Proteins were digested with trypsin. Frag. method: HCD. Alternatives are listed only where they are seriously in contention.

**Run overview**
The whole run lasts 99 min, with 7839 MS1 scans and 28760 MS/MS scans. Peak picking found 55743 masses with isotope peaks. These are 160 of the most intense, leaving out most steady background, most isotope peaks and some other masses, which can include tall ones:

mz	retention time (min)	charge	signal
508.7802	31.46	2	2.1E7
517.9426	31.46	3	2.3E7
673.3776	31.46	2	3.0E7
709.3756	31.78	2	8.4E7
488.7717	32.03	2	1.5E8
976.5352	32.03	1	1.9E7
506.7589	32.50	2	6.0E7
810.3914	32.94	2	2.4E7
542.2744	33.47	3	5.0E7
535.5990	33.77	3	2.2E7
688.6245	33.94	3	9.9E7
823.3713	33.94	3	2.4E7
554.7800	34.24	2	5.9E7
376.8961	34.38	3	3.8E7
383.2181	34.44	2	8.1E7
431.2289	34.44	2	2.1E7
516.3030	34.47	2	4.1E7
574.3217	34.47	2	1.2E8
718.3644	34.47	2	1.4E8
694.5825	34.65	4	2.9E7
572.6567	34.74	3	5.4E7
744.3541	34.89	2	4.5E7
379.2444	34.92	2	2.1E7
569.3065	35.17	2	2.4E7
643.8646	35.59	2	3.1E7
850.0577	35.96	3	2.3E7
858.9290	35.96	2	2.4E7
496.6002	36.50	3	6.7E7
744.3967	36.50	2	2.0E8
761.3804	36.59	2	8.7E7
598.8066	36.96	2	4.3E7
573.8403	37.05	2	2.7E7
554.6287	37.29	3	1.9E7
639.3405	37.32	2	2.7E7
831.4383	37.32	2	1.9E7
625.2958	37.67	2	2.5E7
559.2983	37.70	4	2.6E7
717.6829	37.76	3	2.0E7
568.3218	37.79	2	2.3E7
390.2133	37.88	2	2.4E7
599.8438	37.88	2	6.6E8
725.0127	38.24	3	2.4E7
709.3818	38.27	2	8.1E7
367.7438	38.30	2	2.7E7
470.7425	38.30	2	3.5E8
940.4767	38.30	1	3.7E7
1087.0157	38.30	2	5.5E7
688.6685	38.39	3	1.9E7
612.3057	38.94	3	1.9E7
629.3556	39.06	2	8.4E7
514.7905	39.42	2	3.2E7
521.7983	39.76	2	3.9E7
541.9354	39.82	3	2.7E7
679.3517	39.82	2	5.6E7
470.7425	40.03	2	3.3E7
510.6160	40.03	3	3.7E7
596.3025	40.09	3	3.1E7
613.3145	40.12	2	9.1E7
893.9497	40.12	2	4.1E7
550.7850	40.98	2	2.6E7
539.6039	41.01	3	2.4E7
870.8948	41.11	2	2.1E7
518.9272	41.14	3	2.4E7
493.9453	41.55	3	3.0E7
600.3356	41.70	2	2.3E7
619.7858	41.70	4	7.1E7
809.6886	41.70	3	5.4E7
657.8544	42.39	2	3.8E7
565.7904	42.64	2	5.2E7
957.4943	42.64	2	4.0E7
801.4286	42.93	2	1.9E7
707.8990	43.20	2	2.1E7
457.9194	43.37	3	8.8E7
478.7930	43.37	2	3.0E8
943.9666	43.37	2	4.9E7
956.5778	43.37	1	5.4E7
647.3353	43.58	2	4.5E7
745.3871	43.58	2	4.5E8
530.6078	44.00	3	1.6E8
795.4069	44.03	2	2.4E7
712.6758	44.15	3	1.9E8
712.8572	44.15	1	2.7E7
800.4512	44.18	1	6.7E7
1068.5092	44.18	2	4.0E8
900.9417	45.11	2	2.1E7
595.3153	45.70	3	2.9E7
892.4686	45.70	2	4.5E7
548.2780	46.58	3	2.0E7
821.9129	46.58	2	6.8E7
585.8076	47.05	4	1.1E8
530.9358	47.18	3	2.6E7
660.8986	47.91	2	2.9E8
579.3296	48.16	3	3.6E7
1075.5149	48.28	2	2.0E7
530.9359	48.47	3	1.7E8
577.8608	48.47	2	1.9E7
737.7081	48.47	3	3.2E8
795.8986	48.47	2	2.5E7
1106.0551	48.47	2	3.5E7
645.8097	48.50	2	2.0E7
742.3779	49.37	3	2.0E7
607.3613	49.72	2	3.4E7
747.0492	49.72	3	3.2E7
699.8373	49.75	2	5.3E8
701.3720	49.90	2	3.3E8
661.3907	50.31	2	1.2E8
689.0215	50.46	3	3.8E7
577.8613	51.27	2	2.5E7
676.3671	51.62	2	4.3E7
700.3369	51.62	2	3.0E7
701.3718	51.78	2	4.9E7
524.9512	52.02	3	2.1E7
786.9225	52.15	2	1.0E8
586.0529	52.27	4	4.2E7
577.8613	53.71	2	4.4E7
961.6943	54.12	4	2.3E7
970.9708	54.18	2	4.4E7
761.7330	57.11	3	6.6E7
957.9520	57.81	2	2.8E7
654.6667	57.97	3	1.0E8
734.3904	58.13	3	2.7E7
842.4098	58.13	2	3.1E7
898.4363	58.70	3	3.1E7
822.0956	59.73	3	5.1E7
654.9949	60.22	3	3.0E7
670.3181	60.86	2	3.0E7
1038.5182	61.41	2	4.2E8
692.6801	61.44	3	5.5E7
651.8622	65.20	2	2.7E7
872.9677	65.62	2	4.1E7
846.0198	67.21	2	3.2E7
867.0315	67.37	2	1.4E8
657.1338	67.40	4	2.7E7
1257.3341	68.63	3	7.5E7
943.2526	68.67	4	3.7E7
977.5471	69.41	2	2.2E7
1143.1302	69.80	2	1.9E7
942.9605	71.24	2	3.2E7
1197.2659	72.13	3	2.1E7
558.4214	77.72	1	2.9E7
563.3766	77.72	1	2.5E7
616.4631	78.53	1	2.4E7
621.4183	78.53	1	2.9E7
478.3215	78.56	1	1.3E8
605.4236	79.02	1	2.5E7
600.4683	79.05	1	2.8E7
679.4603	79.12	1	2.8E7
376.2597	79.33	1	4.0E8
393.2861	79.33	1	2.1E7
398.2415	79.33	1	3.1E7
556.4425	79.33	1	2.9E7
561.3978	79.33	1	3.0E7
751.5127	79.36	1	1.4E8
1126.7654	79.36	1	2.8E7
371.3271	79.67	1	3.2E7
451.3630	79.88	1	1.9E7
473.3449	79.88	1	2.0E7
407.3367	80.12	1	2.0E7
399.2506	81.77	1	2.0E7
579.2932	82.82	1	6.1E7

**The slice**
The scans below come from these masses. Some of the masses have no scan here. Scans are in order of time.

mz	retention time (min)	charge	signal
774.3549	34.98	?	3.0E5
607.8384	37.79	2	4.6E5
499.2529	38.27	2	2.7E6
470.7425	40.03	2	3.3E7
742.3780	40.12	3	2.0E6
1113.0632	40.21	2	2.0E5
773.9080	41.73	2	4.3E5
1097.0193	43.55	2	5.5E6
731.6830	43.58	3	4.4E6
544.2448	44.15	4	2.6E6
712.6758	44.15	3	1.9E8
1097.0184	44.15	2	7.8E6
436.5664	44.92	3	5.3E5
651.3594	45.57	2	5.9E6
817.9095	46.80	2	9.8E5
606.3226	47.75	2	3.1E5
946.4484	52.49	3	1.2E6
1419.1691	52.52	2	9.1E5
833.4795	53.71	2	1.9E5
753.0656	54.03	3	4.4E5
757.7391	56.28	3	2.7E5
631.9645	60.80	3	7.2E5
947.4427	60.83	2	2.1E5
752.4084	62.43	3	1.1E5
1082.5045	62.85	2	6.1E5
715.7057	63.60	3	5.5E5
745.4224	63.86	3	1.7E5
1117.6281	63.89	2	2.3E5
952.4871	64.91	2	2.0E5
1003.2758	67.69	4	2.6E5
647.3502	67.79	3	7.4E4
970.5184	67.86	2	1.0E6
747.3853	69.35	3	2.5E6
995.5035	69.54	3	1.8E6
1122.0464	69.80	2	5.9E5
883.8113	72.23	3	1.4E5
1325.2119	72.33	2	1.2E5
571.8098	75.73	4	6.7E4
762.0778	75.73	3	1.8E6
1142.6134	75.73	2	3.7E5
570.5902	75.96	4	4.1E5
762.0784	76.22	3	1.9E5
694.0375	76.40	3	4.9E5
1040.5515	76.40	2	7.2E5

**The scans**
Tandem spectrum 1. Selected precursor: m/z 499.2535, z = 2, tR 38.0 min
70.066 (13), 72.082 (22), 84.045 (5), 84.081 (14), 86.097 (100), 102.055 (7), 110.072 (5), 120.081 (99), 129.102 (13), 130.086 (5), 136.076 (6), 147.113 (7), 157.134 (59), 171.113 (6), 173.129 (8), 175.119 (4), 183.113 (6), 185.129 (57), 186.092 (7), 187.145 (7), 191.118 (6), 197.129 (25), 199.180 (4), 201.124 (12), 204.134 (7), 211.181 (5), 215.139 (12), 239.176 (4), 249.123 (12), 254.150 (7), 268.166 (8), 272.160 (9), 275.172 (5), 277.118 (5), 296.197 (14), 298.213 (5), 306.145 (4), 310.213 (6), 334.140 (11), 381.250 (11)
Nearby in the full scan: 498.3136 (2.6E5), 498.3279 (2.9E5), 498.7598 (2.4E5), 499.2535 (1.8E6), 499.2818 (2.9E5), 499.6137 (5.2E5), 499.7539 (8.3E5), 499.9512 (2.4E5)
Sequence: no peptide assigned

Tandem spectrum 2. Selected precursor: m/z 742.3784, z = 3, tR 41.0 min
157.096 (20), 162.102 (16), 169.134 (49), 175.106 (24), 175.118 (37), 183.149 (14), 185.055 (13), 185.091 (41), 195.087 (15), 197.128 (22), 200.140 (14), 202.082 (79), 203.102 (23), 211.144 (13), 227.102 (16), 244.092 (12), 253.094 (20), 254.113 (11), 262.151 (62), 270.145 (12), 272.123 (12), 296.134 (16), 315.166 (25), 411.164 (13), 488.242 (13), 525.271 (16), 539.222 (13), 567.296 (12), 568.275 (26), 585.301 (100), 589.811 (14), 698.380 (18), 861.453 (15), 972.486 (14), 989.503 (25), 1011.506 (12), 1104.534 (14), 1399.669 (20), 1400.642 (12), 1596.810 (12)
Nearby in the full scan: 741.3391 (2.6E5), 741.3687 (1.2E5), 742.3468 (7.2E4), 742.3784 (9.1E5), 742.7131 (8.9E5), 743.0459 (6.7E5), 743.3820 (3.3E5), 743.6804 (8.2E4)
Sequence: TTSNLLPVTGHDQYLPPESR (0.99)
Fragment matches: 169.134 int(PV-CO) | 175.106 a2 | 175.118 y1 | 183.149 int(LP-CO) | 185.091 b2-H2O | 195.087 int(GH) | 197.128 int(PV) | 202.082 int(SN) | 203.102 b2 | 211.144 int(LP) | 227.102 int(PE) | 244.092 int(DQ) | 253.094 int(HD) | 262.151 y2 | 272.123 b3-H2O | 296.134 int(TGH) | 315.166 int(SNL) | 411.164 int(TGHD) | 488.242 y4 | 567.296 y5-H2O | 568.275 y5-NH3 | 585.301 y5 | 698.380 y6 | 861.453 y7 | 972.486 y8-NH3 | 989.503 y8 | 1104.534 y9 | 1399.669 y12

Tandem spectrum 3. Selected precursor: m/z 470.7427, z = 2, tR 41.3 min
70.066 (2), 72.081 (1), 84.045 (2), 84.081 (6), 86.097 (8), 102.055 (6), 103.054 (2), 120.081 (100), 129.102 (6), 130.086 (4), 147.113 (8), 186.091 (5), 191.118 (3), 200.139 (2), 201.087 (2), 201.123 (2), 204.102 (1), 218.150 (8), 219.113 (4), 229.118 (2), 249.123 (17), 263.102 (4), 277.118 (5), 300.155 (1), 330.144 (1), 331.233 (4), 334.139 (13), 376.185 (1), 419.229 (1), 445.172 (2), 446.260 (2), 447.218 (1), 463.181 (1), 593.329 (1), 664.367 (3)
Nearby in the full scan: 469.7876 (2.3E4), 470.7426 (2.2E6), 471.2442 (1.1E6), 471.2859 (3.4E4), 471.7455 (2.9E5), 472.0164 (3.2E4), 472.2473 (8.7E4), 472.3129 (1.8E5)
Sequence: FEAFDLAK (0.99)
Fragment matches: 84.045 immonium E-H2O | 84.081 immonium K-NH3 | 86.097 immonium L/I | 102.055 immonium E | 120.081 immonium F | 129.102 y1-H2O | 130.086 y1-NH3 | 147.113 y1 | 191.118 int(AF-CO) | 200.139 y2-H2O | 201.087 int(EA) | 201.123 y2-NH3 | 218.150 y2 | 219.113 int(AF) | 229.118 int(DL) | 249.123 a2 | 263.102 int(FD) | 277.118 b2 | 300.155 int(DLA) | 330.144 b3-H2O | 331.233 y3 | 334.139 int(AFD) | 376.185 int(FDL) | 446.260 y4 | 463.181 int(EAFD) | 593.329 y5 | 664.367 y6

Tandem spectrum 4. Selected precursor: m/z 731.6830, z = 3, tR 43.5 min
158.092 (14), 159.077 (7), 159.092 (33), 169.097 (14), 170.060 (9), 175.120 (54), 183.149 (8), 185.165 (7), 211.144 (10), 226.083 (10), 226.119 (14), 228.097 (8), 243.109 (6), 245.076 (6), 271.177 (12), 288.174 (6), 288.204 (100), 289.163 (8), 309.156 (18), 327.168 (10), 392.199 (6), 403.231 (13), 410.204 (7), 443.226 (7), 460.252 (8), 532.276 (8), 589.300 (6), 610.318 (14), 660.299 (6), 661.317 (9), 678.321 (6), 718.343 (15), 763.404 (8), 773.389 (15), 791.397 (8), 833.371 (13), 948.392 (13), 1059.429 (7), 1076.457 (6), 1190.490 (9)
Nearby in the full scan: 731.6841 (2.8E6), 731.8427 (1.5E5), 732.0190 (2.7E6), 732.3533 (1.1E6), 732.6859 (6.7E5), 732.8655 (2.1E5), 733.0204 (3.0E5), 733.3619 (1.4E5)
Sequence: IPAGTTSYLVNQDDEED[Carbamidomethyl]LR (0.15); IPAGTTSYLVNQDDE[Carbamidomethyl]EDLR (0.15); LPAGTTSYLVNQDDE[Carbamidomethyl]EDLR (0.15); IPAGTTSYLVNQDD[Carbamidomethyl]EEDLR (0.10)
Fragment matches for the first candidate: 158.092 y1-NH3 | 159.077 int(GT) | 169.097 int(PA) | 175.120 y1 | 183.149 a2 | 211.144 b2 | 226.119 int(PAG) | 243.109 int(NQ) | 245.076 int(DE) | 271.177 y2-NH3 | 288.204 y2 | 327.168 int(PAGT) | 443.226 y3-NH3 | 460.252 y3 | 589.300 y4 | 610.318 b7-H2O | 718.343 y5 | 763.404 a8 | 773.389 b8-H2O | 791.397 b8 | 833.371 y6 | 948.392 y7 | 1059.429 y8-NH3 | 1076.457 y8 | 1190.490 y9

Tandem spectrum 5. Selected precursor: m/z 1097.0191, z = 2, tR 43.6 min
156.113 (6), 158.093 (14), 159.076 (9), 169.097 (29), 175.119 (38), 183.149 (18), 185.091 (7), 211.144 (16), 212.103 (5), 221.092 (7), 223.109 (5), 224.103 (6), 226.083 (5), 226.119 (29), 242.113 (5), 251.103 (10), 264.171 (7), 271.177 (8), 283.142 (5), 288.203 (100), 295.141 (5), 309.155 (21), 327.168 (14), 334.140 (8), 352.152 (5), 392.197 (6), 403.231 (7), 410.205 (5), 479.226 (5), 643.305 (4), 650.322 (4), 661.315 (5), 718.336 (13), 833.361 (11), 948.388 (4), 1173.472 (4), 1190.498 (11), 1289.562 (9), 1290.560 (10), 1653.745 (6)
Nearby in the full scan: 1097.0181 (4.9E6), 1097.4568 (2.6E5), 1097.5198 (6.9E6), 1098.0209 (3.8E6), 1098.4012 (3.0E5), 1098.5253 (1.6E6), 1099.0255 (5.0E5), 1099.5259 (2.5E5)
Sequence: IPAGTTSYLVNQDD[Carbamidomethyl]EEDLR (0.20); IPAGTTSYLVNQDDEE[Carbamidomethyl]DLR (0.15); IPAGTTSYLVNQDDE[Carbamidomethyl]EDLR (0.15); LPAGTTSYLVNQDDE[Carbamidomethyl]EDLR (0.15)
Fragment matches for the first candidate: 158.093 y1-NH3 | 159.076 int(GT) | 169.097 int(PA) | 175.119 y1 | 183.149 a2 | 211.144 b2 | 223.109 int(SY-CO) | 226.119 int(PAG) | 251.103 int(SY) | 264.171 b3-H2O | 271.177 y2-NH3 | 288.203 y2 | 327.168 int(PAGT) | 334.140 int(TSY-H2O) | 352.152 int(TSY) | 403.231 y3 | 643.305 y5-H2O | 661.315 y5 | 833.361 y6 | 948.388 y7 | 1173.472 y9-NH3 | 1190.498 y9 | 1289.562 y10 | 1290.560 y10 13C

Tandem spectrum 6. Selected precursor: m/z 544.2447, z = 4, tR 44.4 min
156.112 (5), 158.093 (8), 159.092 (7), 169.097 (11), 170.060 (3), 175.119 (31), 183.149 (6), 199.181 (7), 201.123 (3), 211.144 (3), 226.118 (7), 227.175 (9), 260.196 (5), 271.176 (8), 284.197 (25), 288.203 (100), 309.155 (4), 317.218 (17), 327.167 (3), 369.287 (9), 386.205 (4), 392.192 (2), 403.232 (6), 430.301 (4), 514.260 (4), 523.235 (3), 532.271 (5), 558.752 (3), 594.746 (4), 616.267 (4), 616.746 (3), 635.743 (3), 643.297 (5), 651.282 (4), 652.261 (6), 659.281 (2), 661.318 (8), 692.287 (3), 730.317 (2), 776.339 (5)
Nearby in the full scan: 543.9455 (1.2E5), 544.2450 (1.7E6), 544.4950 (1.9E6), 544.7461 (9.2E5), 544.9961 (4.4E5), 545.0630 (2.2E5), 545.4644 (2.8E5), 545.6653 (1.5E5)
Sequence: IPAGTTSYLVNQDDEEDLR with a calcium ion in place of two protons (+37.947 Da); the site is not settled (0.45); LPAGTTSYLVNQDDEEDLR plus a calcium ion in place of two protons (+37.947 Da), site not determined (0.45)
Fragment matches for the first candidate: 158.093 y1-NH3 | 169.097 int(PA) | 175.119 y1 | 183.149 a2 | 211.144 b2 | 226.118 int(PAG) | 271.176 y2-NH3 | 288.203 y2 | 327.167 int(PAGT) | 386.205 y3-NH3 | 403.232 y3 | 514.260 y4-H2O | 532.271 y4 | 635.743 y10(2+) | 643.297 y5-H2O | 661.318 y5 | 692.287 y11(2+) | 776.339 y6

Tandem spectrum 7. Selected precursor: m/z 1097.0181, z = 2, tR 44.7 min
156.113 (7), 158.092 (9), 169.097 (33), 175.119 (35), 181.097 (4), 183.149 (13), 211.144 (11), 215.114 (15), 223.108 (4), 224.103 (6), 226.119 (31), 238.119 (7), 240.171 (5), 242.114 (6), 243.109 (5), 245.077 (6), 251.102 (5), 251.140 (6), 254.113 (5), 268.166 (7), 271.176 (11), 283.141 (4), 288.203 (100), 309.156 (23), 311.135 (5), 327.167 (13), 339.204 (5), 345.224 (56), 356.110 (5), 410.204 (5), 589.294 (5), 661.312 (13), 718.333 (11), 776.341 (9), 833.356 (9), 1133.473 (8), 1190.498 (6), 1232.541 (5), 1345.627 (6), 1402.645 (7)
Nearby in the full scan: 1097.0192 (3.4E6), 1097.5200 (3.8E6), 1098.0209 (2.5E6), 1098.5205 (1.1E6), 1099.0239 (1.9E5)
Sequence: [Carbamidomethyl]-IPAGTTSYLVNQDDEEDLR (0.35)
Fragment matches: 158.092 y1-NH3 | 169.097 int(PA) | 175.119 y1 | 215.114 int(NQ-CO) | 223.108 int(SY-CO) | 226.119 int(PAG) | 240.171 a2 | 243.109 int(NQ) | 245.077 int(DE) | 251.102 int(SY) | 268.166 b2 | 271.176 y2-NH3 | 288.203 y2 | 327.167 int(PAGT) | 339.204 b3 | 661.312 y5 | 776.341 y6 | 1133.473 y9 | 1232.541 y10 | 1345.627 y11

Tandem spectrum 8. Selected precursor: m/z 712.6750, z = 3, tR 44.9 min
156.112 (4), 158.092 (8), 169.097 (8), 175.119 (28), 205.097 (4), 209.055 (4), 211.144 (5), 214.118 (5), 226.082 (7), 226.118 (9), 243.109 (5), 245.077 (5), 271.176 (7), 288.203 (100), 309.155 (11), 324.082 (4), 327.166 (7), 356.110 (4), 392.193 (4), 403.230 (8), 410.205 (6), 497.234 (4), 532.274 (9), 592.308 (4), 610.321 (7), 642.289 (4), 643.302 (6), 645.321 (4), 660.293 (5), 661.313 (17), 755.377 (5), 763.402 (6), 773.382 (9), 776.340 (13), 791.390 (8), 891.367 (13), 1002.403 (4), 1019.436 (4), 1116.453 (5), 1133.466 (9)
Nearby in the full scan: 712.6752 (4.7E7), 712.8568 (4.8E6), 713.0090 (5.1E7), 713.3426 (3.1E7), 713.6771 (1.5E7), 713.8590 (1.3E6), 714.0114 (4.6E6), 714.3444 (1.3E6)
Sequence: IPAGTTSYLVNQDDEEDLR (0.50); LPAGTTSYLVNQDDEEDLR (0.50)
Fragment matches for the first candidate: 158.092 y1-NH3 | 169.097 int(PA) | 175.119 y1 | 211.144 b2 | 214.118 int(VN) | 226.118 int(PAG) | 243.109 int(NQ) | 245.077 int(DE) | 271.176 y2-NH3 | 288.203 y2 | 327.166 int(PAGT) | 403.230 y3 | 532.274 y4 | 610.321 b7-H2O | 643.302 y5-H2O | 661.313 y5 | 763.402 a8 | 773.382 b8-H2O | 776.340 y6 | 791.390 b8 | 891.367 y7 | 1002.403 y8-NH3 | 1019.436 y8 | 1116.453 y9-NH3 | 1133.466 y9

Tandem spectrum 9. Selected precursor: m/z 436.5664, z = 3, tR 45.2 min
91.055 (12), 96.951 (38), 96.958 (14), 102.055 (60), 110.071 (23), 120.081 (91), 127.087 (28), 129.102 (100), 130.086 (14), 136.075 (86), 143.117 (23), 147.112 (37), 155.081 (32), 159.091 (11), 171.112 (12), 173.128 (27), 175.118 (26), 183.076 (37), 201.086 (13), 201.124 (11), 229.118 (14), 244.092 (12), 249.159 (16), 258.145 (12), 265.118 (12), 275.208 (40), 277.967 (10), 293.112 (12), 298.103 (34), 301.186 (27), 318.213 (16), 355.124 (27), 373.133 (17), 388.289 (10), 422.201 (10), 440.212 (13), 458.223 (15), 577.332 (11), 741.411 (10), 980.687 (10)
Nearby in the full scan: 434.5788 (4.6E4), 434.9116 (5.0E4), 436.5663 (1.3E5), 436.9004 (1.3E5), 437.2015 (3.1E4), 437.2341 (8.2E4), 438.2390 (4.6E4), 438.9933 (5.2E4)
Sequence: no reliable match

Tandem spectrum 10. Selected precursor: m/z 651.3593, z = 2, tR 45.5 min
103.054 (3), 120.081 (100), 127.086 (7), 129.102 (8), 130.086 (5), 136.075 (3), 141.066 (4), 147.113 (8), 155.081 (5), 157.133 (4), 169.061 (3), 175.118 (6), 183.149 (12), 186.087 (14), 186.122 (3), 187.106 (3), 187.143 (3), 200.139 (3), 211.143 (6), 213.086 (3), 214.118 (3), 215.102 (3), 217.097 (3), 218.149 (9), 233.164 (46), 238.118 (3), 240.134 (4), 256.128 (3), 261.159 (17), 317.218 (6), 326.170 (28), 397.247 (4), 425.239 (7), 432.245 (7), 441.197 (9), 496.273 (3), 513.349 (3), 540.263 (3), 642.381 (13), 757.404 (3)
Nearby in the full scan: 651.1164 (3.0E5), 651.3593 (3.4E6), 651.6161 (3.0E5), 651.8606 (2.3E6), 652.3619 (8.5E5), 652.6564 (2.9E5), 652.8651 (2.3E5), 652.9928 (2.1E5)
Sequence: FLANVDPIDVAK (0.99)
Fragment matches: 120.081 immonium F | 129.102 y1-H2O | 130.086 y1-NH3 | 147.113 y1 | 183.149 int(PI-CO) | 186.087 int(AN) | 186.122 int(NV-CO) | 187.106 int(VD-CO) | 200.139 y2-H2O | 211.143 int(PI) | 213.086 int(DP) | 214.118 int(NV) | 215.102 int(VD) | 218.149 y2 | 233.164 a2 | 261.159 b2 | 317.218 y3 | 326.170 int(DPI) | 425.239 int(VDPI) | 432.245 y4 | 441.197 int(DPID) | 496.273 int(PIDVA) | 642.381 y6 | 757.404 y7

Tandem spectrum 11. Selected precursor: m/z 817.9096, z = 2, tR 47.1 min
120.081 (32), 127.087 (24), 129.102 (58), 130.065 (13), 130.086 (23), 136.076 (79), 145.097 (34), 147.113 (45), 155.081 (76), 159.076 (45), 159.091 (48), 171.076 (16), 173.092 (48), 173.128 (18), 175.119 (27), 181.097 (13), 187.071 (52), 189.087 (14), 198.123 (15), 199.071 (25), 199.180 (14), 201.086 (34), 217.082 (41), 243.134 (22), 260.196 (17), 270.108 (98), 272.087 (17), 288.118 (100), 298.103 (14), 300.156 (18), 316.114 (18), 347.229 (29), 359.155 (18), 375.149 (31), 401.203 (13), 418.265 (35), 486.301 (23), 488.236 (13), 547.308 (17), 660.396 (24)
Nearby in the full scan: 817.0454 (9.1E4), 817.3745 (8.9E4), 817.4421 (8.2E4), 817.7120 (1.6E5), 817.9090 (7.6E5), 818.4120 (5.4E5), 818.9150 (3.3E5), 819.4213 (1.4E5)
Sequence: ATDAESTDAILEASLK (0.99)
Fragment matches: 129.102 y1-H2O | 130.086 y1-NH3 | 145.097 a2 | 147.113 y1 | 155.081 b2-H2O | 159.076 int(AS) | 171.076 int(ST-H2O) | 173.092 b2 | 187.071 int(DA) | 189.087 int(ST) | 199.071 int(TD-H2O) | 201.086 int(AE) | 217.082 int(TD) | 243.134 int(LE) | 260.196 y2 | 270.108 b3-H2O | 288.118 b3 | 298.103 int(DAE-H2O) | 300.156 int(DAI) | 316.114 int(DAE) | 347.229 y3 | 359.155 b4 | 375.149 int(STDA) | 401.203 int(TDAI) | 418.265 y4 | 547.308 y5 | 660.396 y6

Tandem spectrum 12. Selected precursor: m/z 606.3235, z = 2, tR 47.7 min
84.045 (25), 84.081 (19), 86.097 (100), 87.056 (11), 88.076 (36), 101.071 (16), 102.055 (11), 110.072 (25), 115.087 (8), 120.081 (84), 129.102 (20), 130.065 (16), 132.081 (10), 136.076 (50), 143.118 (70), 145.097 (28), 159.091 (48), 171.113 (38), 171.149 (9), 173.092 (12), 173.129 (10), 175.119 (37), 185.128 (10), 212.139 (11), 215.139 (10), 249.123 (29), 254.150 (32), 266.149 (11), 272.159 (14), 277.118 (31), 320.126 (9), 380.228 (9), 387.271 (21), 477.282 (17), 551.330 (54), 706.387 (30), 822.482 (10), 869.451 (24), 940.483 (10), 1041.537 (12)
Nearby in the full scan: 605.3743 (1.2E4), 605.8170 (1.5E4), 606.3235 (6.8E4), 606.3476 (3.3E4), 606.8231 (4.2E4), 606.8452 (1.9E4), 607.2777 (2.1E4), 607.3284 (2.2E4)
Sequence: AVTAYGFDLVR (0.85); AVTAYGFDIVR (0.15)
Fragment matches for the first candidate: 86.097 immonium L/I | 120.081 immonium F | 136.076 immonium Y | 143.118 a2 | 145.097 int(TA-CO) | 171.113 b2 | 173.092 int(TA) | 175.119 y1 | 254.150 b3-H2O | 272.159 b3 | 320.126 int(GFD) | 387.271 y3 | 706.387 y6 | 869.451 y7 | 940.483 y8 | 1041.537 y9

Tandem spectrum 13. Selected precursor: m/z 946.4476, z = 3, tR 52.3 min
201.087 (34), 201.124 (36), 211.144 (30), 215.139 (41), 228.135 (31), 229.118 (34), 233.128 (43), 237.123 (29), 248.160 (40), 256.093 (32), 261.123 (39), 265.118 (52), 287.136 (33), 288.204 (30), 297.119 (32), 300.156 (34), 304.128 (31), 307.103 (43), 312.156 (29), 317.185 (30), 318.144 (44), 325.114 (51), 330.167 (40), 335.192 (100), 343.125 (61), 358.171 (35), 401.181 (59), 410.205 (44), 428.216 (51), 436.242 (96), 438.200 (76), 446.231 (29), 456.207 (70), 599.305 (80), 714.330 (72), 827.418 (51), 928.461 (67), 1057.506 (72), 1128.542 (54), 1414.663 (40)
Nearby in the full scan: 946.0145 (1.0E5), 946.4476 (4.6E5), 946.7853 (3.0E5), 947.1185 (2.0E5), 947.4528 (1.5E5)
Sequence: EGSSIINSTSVNAYTGQAETLDYTSTK (0.90)
Fragment matches: 201.087 int(AE) | 201.124 int(SI) | 215.139 int(TL) | 228.135 int(IN) | 229.118 int(LD) | 237.123 int(YT-CO) | 248.160 y2 | 256.093 b3-H2O | 265.118 int(YT) | 287.136 int(TGQ) | 300.156 y5(2+) | 312.156 int(TLD-H2O) | 317.185 y3-H2O | 330.167 int(TLD) | 335.192 y3 | 343.125 b4-H2O | 358.171 int(TGQA) | 436.242 y4 | 456.207 b5-H2O | 599.305 y5 | 714.330 y6 | 827.418 y7 | 928.461 y8 | 1057.506 y9 | 1128.542 y10 | 1414.663 y13

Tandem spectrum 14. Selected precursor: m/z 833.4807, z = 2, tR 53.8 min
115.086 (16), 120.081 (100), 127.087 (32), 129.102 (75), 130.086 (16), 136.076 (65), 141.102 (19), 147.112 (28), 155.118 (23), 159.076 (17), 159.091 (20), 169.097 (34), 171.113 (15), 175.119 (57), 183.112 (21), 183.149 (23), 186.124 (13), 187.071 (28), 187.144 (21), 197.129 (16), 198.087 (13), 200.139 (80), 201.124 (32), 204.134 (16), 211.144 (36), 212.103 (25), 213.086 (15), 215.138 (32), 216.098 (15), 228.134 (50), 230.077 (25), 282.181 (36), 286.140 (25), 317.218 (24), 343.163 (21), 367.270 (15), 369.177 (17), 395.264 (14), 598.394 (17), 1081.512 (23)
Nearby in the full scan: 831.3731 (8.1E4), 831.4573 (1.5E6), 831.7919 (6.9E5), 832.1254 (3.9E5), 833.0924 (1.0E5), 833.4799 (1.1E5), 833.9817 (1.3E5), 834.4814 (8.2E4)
Sequence: [Carbamidomethyl]-AVDNVNTIIAPALIGK (0.35)
Fragment matches: 129.102 y1-H2O | 130.086 y1-NH3 | 147.112 y1 | 186.124 y2-H2O | 200.139 a2 | 204.134 y2 | 228.134 b2 | 282.181 int(IAP) | 317.218 y3 | 343.163 b3 | 395.264 int(IIAP) | 598.394 y6

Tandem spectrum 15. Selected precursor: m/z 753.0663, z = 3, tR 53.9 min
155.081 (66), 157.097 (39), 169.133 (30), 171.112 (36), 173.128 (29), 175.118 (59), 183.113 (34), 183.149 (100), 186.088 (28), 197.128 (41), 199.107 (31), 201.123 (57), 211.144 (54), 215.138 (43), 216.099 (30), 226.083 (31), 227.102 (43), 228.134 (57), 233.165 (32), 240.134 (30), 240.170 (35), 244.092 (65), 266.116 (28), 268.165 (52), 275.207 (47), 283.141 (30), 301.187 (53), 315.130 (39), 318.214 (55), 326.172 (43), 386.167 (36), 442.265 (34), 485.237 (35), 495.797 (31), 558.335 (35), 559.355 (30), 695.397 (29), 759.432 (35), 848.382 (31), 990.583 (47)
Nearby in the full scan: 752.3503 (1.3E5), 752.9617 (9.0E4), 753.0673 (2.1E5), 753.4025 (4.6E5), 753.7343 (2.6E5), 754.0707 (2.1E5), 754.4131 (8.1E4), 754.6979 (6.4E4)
Sequence: VGDGFSEGVVQGPLINEAAVKK[Carbamyl] (0.25); VGDGFSEGVVQGPLINEAAVK[Carbamyl]K (0.05)
Fragment matches for the first candidate: 157.097 b2 | 301.187 y2-NH3 | 318.214 y2 | 559.355 y5 | 848.382 b9

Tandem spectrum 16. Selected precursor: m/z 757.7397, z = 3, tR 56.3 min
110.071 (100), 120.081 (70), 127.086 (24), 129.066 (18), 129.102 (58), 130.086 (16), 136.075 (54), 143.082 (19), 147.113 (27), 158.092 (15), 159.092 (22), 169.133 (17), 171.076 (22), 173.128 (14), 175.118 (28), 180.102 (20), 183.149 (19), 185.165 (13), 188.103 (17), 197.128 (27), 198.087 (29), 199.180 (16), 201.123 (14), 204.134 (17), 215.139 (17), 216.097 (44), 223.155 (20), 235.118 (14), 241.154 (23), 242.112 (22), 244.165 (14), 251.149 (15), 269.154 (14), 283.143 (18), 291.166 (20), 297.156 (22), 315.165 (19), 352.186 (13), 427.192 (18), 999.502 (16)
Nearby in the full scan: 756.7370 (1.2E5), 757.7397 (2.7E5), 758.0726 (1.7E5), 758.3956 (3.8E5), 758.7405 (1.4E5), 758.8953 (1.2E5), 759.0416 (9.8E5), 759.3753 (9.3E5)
Sequence: NTVIIM[Oxidation]TSNLGAEHLLSGLSGK (0.60)
Fragment matches: 110.071 immonium H | 129.102 y1-H2O | 130.086 y1-NH3 | 147.113 y1 | 188.103 a2 | 198.087 b2-H2O | 204.134 y2 | 216.097 b2 | 291.166 y3 | 297.156 b3-H2O | 315.165 b3

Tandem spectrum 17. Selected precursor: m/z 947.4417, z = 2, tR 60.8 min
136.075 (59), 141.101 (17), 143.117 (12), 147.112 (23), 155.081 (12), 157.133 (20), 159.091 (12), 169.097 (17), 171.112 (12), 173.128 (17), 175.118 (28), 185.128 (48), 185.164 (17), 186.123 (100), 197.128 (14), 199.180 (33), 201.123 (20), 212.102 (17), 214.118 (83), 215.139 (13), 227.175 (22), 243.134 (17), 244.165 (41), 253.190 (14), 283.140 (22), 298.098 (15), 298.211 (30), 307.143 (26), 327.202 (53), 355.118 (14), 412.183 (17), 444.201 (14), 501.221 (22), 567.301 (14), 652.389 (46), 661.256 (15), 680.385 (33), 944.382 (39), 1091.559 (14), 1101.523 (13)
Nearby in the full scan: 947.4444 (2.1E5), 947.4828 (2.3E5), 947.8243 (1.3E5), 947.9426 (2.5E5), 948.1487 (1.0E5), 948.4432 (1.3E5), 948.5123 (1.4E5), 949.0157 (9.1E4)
Sequence: NVLLEFYAPWC[Carbamidomethyl]GHC[Carbamidomethyl]K (0.99)
Fragment matches: 136.075 immonium Y | 141.101 int(AP-CO) | 147.112 y1 | 159.091 immonium W | 169.097 int(AP) | 186.123 a2 | 199.180 int(LL-CO) | 214.118 b2 | 215.139 int(LE-CO) | 227.175 int(LL) | 243.134 int(LE) | 298.098 int(HC[Carbamidomethyl]) | 307.143 y2 | 327.202 b3 | 355.118 int(C[Carbamidomethyl]GH) | 444.201 y3 | 501.221 y4 | 661.256 y5 | 944.382 y7

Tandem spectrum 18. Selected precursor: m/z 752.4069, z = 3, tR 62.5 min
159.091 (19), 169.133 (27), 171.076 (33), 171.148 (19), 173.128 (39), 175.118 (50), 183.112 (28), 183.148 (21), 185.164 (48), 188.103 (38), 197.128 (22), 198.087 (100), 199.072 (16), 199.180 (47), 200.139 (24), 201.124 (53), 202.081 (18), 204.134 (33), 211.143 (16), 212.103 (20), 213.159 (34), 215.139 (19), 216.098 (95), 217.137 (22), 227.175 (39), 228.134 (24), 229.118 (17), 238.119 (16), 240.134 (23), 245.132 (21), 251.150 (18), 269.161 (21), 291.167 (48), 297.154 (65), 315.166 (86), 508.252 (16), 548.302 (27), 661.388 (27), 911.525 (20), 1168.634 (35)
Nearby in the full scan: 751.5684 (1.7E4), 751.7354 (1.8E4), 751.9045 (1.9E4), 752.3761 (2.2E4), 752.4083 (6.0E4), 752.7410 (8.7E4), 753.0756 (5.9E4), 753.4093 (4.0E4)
Sequence: NTVIIMTSNLGAEHLLSGLSGK (0.90)
Fragment matches: 173.128 int(TV-CO) | 183.112 int(TV-H2O) | 185.164 int(VI-CO) | 188.103 a2 | 198.087 b2-H2O | 199.072 b2-NH3 | 199.180 int(II-CO) | 200.139 int(NL-CO) | 201.124 int(TV) | 202.081 int(SN) | 204.134 y2 | 213.159 int(VI) | 216.098 b2 | 217.137 int(IM-CO) | 227.175 int(II) | 228.134 int(NL) | 245.132 int(IM) | 251.150 int(HL) | 291.167 y3 | 297.154 b3-H2O | 315.166 b3 | 548.302 y6 | 661.388 y7 | 911.525 y9 | 1168.634 y12

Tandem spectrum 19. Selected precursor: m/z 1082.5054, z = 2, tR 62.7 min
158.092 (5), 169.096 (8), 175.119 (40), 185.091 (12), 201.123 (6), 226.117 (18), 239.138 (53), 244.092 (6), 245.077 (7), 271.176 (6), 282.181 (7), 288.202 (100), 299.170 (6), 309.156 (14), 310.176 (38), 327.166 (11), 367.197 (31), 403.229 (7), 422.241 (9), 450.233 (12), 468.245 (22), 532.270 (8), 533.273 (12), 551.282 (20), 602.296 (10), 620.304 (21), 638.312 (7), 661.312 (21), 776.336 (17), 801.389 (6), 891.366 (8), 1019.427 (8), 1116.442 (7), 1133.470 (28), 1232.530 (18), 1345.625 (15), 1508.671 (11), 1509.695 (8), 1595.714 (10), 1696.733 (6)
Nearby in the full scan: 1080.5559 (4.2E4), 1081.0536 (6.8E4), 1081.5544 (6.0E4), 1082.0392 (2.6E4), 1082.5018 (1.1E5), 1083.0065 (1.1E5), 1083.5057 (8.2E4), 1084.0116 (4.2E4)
Sequence: [Formyl]-IPAGTTSYLVNQDDEEDLR (0.45); [Formyl]-LPAGTTSYLVNQDDEEDLR (0.45)
Fragment matches for the first candidate: 158.092 y1-NH3 | 169.096 int(PA) | 175.119 y1 | 226.117 int(PAG) | 239.138 b2 | 244.092 int(QD) | 245.077 int(DE) | 271.176 y2-NH3 | 282.181 a3 | 288.202 y2 | 310.176 b3 | 327.166 int(PAGT) | 367.197 b4 | 403.229 y3 | 450.233 b5-H2O | 468.245 b5 | 532.270 y4 | 551.282 b6-H2O | 638.312 b7-H2O | 661.312 y5 | 776.336 y6 | 891.366 y7 | 1019.427 y8 | 1116.442 y9-NH3 | 1133.470 y9 | 1232.530 y10 | 1345.625 y11 | 1508.671 y12 | 1595.714 y13

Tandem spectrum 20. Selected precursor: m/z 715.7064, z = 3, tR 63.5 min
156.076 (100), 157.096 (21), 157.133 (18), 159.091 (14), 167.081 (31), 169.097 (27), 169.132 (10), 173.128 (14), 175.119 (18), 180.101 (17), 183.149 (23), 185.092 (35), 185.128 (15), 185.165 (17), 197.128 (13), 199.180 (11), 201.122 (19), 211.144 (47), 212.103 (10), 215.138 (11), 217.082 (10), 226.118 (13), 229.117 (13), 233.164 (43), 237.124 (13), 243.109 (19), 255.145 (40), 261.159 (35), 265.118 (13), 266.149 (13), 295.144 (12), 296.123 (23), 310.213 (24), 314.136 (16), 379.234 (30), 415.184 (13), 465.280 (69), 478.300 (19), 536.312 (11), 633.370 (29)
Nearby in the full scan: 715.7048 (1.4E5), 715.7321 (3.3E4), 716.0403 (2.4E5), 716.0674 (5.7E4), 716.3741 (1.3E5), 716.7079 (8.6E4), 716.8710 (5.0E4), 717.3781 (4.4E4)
Sequence: IFFANQTYLPSETPAPLVH (0.80)
Fragment matches: 156.076 y1 | 233.164 a2 | 255.145 y2 | 261.159 b2 | 266.149 int(PAP) | 296.123 int(PSE-H2O) | 310.213 int(PLV) | 314.136 int(PSE) | 379.234 int(PAPL) | 415.184 int(PSET) | 465.280 y4 | 478.300 int(PAPLV) | 536.312 y5 | 633.370 y6

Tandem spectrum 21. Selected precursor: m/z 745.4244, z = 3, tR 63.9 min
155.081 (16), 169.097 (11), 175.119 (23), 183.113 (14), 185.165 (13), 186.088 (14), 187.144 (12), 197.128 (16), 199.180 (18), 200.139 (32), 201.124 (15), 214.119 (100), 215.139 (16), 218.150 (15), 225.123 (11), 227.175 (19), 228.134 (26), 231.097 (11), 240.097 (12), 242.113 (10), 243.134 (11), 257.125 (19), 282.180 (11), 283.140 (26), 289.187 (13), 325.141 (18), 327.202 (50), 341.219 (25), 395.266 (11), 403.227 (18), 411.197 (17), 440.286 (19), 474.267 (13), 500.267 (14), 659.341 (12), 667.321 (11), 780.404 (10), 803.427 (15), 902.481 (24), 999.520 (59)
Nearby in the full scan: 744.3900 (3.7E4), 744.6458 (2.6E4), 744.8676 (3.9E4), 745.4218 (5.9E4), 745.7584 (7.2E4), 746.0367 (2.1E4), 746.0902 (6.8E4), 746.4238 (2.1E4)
Sequence: VNILLPGQQQQLVTEVANAAK (0.90)
Fragment matches: 200.139 y2-H2O | 201.124 y2-NH3 | 214.119 b2 | 218.150 y2 | 257.125 int(ANA) | 283.140 int(PGQ) | 289.187 y3 | 327.202 b3 | 341.219 int(NIL) | 403.227 y4 | 411.197 int(PGQQ) | 440.286 b4 | 474.267 y5 | 803.427 y8

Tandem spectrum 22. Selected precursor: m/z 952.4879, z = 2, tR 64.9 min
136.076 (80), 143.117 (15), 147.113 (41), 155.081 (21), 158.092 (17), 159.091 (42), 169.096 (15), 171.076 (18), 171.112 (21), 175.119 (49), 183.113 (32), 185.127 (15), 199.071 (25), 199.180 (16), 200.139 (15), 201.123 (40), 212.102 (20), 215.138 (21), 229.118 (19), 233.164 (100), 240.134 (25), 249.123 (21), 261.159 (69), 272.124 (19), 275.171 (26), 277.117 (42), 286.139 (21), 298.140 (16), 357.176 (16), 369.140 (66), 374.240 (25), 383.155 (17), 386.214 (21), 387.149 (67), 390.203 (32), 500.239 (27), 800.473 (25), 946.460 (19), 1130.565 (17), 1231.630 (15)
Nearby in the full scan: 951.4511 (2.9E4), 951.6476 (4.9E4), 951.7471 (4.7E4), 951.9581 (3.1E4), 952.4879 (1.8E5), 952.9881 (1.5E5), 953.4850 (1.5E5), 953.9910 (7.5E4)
Sequence: IFEVGDIAILDDNDVGAK (0.90)
Fragment matches: 147.113 y1 | 200.139 y2-H2O | 201.123 y2-NH3 | 233.164 a2 | 261.159 b2 | 272.124 int(VGD) | 275.171 y3 | 286.139 int(EVG) | 357.176 int(GDIA) | 374.240 y4 | 390.203 b3 | 946.460 y9 | 1130.565 y11

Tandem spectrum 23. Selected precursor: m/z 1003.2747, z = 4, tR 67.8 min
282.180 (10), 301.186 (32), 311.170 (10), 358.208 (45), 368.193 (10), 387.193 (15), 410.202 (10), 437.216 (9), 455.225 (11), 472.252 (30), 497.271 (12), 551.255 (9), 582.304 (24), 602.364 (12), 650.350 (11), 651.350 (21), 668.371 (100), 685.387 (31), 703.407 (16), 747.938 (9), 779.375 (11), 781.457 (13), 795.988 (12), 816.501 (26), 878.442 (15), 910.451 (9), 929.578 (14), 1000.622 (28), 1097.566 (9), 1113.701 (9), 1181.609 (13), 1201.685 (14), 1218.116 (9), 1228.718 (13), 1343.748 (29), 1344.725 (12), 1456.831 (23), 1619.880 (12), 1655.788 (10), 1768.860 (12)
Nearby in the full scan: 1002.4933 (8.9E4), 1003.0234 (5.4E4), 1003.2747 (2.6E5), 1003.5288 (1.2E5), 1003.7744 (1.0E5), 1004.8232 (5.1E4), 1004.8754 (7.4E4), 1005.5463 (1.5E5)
Sequence: unassigned

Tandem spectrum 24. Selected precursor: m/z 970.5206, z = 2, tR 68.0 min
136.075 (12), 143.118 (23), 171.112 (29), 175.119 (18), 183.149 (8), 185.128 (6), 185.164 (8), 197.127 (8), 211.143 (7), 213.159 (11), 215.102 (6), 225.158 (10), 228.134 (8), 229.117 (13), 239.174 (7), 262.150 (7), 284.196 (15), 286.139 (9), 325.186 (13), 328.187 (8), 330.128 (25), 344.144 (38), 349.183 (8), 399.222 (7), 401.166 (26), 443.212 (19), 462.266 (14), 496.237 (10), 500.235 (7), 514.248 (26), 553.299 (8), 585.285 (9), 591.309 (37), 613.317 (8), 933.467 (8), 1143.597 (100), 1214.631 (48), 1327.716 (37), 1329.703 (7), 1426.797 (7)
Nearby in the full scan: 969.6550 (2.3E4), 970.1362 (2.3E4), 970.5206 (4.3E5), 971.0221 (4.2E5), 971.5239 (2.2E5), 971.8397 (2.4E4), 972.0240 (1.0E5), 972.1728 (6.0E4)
Sequence: AVIDDVLAPLNLDEISSR (0.99)
Fragment matches: 143.118 a2 | 171.112 b2 | 175.119 y1 | 183.149 int(PL-CO) | 185.128 int(LA) | 185.164 int(VI-CO) | 211.143 int(PL) | 213.159 int(VI) | 215.102 int(DV) | 228.134 int(LN) | 229.117 int(ID) | 262.150 y2 | 284.196 b3 | 325.186 int(PLN) | 328.187 int(VID) | 330.128 int(DDV) | 344.144 int(IDD) | 349.183 y3 | 399.222 b4 | 443.212 int(VIDD) | 462.266 y4 | 496.237 b5-H2O | 514.248 b5 | 553.299 int(PLNLD) | 591.309 y5 | 613.317 b6 | 933.467 y8 | 1143.597 y10 | 1214.631 y11 | 1327.716 y12 | 1426.797 y13

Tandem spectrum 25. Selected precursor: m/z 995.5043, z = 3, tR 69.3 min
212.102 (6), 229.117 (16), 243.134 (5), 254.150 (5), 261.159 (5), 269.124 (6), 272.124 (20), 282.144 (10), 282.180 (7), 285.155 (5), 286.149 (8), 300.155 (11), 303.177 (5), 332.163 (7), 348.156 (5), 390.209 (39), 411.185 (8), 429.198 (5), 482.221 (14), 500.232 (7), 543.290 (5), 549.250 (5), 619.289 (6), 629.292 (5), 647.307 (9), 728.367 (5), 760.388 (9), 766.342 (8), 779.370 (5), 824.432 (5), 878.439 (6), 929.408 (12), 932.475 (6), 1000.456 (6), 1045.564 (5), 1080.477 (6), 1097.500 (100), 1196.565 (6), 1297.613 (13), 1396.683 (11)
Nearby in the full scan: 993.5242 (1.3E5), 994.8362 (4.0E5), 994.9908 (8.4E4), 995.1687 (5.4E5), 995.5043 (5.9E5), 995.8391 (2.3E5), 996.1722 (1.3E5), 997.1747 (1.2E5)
Sequence: EIAEKFLGSTVENAVVTVPAYFNDSQR (0.90)
Fragment matches: 229.117 int(VE) | 243.134 b2 | 261.159 int(FL) | 285.155 int(NAV) | 286.149 y2-NH3 | 303.177 y2 | 332.163 int(PAY) | 390.209 y3 | 549.250 y9(2+) | 766.342 y6 | 929.408 y7 | 1000.456 y8 | 1080.477 y9-NH3 | 1097.500 y9 | 1196.565 y10 | 1297.613 y11 | 1396.683 y12

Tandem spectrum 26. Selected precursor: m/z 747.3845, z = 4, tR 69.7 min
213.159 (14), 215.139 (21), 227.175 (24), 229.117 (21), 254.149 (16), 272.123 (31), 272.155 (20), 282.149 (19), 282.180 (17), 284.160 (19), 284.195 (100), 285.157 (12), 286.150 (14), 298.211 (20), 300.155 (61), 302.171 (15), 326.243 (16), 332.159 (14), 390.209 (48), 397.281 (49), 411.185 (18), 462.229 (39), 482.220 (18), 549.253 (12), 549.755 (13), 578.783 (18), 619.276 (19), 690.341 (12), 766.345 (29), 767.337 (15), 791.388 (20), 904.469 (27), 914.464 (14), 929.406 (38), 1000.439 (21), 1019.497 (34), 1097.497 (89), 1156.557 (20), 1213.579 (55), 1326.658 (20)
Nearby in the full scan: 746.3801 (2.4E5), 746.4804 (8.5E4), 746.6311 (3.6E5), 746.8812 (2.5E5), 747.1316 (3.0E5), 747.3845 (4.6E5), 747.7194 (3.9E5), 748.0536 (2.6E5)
Sequence: EIAEKFLGSTVENAVVTVPAYFNDSQR picked at isotope +2 (0.60)
Fragment matches: 215.139 a2 | 285.157 int(NAV) | 286.150 y2-NH3 | 332.159 int(PAY) | 390.209 y3 | 549.253 y9(2+) | 549.755 y9(2+) 13C | 619.276 y5 | 766.345 y6 | 929.406 y7 | 1000.439 y8 | 1097.497 y9

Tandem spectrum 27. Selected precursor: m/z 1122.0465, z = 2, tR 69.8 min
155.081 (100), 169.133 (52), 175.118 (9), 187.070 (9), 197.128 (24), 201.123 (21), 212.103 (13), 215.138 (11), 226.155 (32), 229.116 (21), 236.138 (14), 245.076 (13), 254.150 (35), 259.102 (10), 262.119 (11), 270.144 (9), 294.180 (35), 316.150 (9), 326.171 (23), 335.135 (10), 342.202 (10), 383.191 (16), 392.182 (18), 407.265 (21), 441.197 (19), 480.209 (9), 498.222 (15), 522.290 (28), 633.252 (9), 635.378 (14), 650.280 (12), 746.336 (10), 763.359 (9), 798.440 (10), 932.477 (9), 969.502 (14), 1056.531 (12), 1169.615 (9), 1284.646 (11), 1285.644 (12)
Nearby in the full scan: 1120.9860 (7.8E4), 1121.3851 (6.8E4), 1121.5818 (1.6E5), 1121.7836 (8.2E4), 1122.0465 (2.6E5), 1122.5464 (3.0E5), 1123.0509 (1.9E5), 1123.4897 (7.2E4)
Sequence: GPVEDFNTVDLSGNYLDLFK (0.99)
Fragment matches: 155.081 b2 | 169.133 int(PV-CO) | 197.128 int(PV) | 201.123 int(TV) | 226.155 a3 | 229.116 int(VE) | 236.138 b3-H2O | 245.076 int(ED) | 254.150 b3 | 259.102 int(SGN) | 262.119 int(FN) | 294.180 y2 | 316.150 int(TVD) | 326.171 int(PVE) | 335.135 int(GNY) | 342.202 int(LDL) | 383.191 b4 | 392.182 int(YLD) | 407.265 y3 | 441.197 int(PVED) | 480.209 b5-H2O | 498.222 b5 | 522.290 y4 | 635.378 y5 | 798.440 y6 | 969.502 y8 | 1056.531 y9 | 1169.615 y10 | 1284.646 y11 | 1285.644 y11 13C

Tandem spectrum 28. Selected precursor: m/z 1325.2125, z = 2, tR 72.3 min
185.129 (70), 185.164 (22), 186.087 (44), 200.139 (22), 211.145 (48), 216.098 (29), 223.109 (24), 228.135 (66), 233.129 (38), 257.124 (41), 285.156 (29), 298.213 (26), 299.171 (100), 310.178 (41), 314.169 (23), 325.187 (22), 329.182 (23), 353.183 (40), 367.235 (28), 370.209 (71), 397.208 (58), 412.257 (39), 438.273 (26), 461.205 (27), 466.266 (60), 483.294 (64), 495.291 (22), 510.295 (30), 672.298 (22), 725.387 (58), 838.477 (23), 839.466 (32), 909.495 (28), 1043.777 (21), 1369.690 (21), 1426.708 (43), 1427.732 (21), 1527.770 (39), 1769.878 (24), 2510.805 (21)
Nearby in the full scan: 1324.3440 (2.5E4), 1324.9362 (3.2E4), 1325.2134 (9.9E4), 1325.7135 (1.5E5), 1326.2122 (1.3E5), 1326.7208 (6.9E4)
Sequence: ALLNAIGNLELTGPYAEALSQLSYK (0.99)
Fragment matches: 185.129 b2 | 186.087 int(NA) | 200.139 int(LN-CO) | 216.098 int(SQ) | 228.135 int(LN) | 285.156 int(IGN) | 298.213 b3 | 299.171 int(LNA) | 310.178 y2 | 314.169 int(EAL) | 329.182 int(LSQ) | 397.208 y3 | 412.257 b4 | 461.205 int(PYAE) | 466.266 b5-NH3 | 483.294 b5 | 510.295 y4 | 725.387 y6 | 838.477 y7 | 909.495 y8 | 1369.690 y12 | 1426.708 y13 | 1527.770 y14 | 1769.878 y16

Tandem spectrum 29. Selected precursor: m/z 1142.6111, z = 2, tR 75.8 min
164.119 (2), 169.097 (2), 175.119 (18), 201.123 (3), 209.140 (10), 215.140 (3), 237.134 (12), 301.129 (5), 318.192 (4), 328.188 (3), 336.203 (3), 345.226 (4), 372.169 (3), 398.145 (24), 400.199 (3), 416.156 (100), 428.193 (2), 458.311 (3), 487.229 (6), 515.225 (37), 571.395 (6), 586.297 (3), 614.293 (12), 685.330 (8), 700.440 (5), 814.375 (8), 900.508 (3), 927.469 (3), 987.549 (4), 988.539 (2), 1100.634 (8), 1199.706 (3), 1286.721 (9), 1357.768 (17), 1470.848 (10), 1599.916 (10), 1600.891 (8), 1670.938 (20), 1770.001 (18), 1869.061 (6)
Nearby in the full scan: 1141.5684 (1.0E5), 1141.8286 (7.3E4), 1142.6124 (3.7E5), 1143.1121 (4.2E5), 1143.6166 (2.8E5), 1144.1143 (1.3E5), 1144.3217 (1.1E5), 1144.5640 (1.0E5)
Sequence: DYHVVAEIASVLSAEELLAVR (0.99)
Fragment matches: 175.119 y1 | 201.123 int(LS) | 209.140 int(HV-CO) | 237.134 int(HV) | 301.129 int(YH) | 336.203 int(HVV) | 345.226 y3 | 398.145 b3-H2O | 400.199 int(YHV) | 416.156 b3 | 458.311 y4 | 487.229 a4 | 515.225 b4 | 571.395 y5 | 586.297 a5 | 614.293 b5 | 685.330 b6 | 700.440 y6 | 814.375 b7 | 900.508 y8 | 927.469 b8 | 987.549 y9 | 1100.634 y10 | 1199.706 y11 | 1286.721 y12 | 1357.768 y13 | 1470.848 y14 | 1599.916 y15 | 1670.938 y16 | 1770.001 y17 | 1869.061 y18

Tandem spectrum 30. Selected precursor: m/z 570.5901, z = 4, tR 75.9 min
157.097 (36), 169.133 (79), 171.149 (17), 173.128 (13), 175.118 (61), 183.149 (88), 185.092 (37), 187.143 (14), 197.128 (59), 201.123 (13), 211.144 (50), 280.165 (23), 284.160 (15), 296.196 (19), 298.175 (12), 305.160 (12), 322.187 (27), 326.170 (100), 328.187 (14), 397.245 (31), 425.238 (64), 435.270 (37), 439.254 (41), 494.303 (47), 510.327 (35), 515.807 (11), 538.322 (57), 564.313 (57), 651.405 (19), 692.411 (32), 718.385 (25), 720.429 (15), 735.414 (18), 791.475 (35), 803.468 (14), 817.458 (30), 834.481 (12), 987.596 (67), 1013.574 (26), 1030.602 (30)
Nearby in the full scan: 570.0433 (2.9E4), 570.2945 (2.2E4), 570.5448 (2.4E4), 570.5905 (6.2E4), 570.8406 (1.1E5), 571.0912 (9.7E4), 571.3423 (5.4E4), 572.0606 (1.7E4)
Sequence: LPLDVISTLSPLPVVK[Carbamyl]EIFR (0.45); LPLDVISTISPLPVVK[Carbamyl]EIFR (0.45)
Fragment matches for the first candidate: 157.097 int(SP-CO) | 169.133 int(PV-CO) | 173.128 int(IS-CO) | 175.118 y1 | 183.149 a2 | 185.092 int(SP) | 197.128 int(PV) | 201.123 int(IS) | 211.144 b2 | 280.165 int(LSP-H2O) | 296.196 int(PVV) | 298.175 int(LSP) | 305.160 y2-NH3 | 322.187 y2 | 326.170 int(PLD) | 328.187 int(LDV) | 425.238 int(PLDV) | 435.270 y3 | 439.254 b4 | 510.327 a5 | 515.807 y8(2+) | 538.322 b5 | 564.313 y4 | 651.405 b6 | 718.385 y5-NH3 | 720.429 b7-H2O | 735.414 y5 | 817.458 y6-NH3 | 834.481 y6 | 1013.574 y8-NH3 | 1030.602 y8

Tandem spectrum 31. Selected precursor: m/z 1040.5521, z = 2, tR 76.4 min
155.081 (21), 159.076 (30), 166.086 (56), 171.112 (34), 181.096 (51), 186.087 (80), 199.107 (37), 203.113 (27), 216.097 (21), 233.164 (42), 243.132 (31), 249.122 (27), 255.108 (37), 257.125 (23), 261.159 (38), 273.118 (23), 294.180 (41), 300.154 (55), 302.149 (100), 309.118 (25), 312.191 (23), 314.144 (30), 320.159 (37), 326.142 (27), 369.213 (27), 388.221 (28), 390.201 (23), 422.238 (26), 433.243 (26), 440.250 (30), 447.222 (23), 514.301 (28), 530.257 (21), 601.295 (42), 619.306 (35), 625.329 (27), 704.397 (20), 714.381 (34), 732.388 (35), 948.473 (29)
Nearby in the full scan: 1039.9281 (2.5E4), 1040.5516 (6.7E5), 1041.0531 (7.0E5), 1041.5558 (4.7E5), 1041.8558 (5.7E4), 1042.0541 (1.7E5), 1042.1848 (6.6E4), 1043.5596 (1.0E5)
Sequence: ATFLEGIISSLPTLGAGQSAF (0.90)
Fragment matches: 155.081 b2-H2O | 166.086 y1 | 186.087 int(GAG) | 255.108 int(GQS-H2O) | 257.125 int(AGQ) | 273.118 int(GQS) | 294.180 int(LPT-H2O) | 300.154 int(LEG) | 302.149 b3-H2O | 312.191 int(LPT) | 314.144 int(GAGQ) | 320.159 b3 | 369.213 int(PTLG) | 390.201 int(FLE) | 433.243 b4 | 440.250 int(PTLGA) | 447.222 int(FLEG) | 601.295 b6-H2O | 619.306 b6 | 704.397 a7 | 714.381 b7-H2O | 732.388 b7 | 948.473 y10

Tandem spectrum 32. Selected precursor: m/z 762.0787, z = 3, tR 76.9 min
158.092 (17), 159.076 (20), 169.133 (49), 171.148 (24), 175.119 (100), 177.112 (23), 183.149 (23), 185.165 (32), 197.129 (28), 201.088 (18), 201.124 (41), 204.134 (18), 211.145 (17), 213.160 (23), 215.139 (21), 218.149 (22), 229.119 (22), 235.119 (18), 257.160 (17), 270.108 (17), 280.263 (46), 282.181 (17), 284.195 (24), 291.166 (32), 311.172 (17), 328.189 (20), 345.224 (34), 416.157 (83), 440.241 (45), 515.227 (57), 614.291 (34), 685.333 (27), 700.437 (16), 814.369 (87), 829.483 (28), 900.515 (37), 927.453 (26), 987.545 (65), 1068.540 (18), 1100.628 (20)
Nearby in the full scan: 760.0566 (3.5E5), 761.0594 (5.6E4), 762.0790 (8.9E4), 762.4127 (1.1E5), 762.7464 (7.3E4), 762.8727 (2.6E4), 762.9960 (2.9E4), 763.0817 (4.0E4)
The same neutral mass as scan 29, at another charge. Shared peaks include that scan's b7, b8, y1, y3, y6, y8, y9 and y10.
Sequence: DYHVVAEIASVLSAEELLAVR (0.99)
Fragment matches: 158.092 y1-NH3 | 159.076 int(AS) | 175.119 y1 | 185.165 int(VL-CO) | 201.088 int(AE) | 201.124 int(LS) | 213.160 int(VL) | 257.160 y2-NH3 | 284.195 int(LAV) | 345.224 y3 | 416.157 b3 | 515.227 b4 | 614.291 b5 | 685.333 b6 | 700.437 y6 | 814.369 b7 | 829.483 y7 | 900.515 y8 | 927.453 b8 | 987.545 y9 | 1100.628 y10

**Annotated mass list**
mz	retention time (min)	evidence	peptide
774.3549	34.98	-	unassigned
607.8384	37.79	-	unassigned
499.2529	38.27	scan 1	unassigned
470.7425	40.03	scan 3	FEAFDLAK
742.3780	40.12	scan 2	TTSNLLPVTGHDQYLPPESR
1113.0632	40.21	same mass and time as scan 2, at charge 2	TTSNLLPVTGHDQYLPPESR
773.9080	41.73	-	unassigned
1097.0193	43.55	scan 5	IPAGTTSYLVNQDD[Carbamidomethyl]EEDLR (only a guess)
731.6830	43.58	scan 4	IPAGTTSYLVNQDDEED[Carbamidomethyl]LR (only a guess)
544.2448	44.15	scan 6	IPAGTTSYLVNQDDEEDLR and a calcium ion in place of two protons (+37.947 Da), position not fixed by the fragments (I or L uncertain)
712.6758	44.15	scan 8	IPAGTTSYLVNQDDEEDLR (I or L uncertain)
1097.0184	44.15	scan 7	[Carbamidomethyl]-IPAGTTSYLVNQDDEEDLR (only a guess)
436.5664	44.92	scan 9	unassigned
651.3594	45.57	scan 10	FLANVDPIDVAK
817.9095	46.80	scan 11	ATDAESTDAILEASLK
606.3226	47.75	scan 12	AVTAYGFDLVR
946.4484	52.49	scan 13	EGSSIINSTSVNAYTGQAETLDYTSTK
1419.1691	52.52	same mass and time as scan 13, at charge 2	EGSSIINSTSVNAYTGQAETLDYTSTK
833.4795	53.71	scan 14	[Carbamidomethyl]-AVDNVNTIIAPALIGK (only a guess)
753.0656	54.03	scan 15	VGDGFSEGVVQGPLINEAAVKK[Carbamyl] (only a guess)
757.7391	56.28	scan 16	NTVIIM[Oxidation]TSNLGAEHLLSGLSGK (uncertain)
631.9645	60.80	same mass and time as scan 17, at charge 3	NVLLEFYAPWC[Carbamidomethyl]GHC[Carbamidomethyl]K
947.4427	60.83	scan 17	NVLLEFYAPWC[Carbamidomethyl]GHC[Carbamidomethyl]K
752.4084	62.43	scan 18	NTVIIMTSNLGAEHLLSGLSGK
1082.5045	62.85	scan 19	[Formyl]-IPAGTTSYLVNQDDEEDLR (I or L uncertain)
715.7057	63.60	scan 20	IFFANQTYLPSETPAPLVH (uncertain)
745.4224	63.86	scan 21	VNILLPGQQQQLVTEVANAAK
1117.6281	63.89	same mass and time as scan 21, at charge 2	VNILLPGQQQQLVTEVANAAK
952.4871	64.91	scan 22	IFEVGDIAILDDNDVGAK
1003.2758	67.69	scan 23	unassigned
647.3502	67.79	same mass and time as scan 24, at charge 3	AVIDDVLAPLNLDEISSR
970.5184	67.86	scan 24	AVIDDVLAPLNLDEISSR
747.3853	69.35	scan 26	EIAEKFLGSTVENAVVTVPAYFNDSQR picked at isotope +2 (uncertain)
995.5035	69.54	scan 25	EIAEKFLGSTVENAVVTVPAYFNDSQR
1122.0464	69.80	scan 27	GPVEDFNTVDLSGNYLDLFK
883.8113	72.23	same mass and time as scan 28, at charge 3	ALLNAIGNLELTGPYAEALSQLSYK
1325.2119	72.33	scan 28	ALLNAIGNLELTGPYAEALSQLSYK
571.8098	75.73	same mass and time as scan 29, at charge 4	DYHVVAEIASVLSAEELLAVR
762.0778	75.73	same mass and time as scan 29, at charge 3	DYHVVAEIASVLSAEELLAVR
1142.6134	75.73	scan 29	DYHVVAEIASVLSAEELLAVR
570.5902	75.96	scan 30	LPLDVISTLSPLPVVK[Carbamyl]EIFR (I or L uncertain)
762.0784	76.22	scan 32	DYHVVAEIASVLSAEELLAVR
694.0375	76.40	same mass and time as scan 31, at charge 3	ATFLEGIISSLPTLGAGQSAF
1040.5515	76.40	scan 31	ATFLEGIISSLPTLGAGQSAF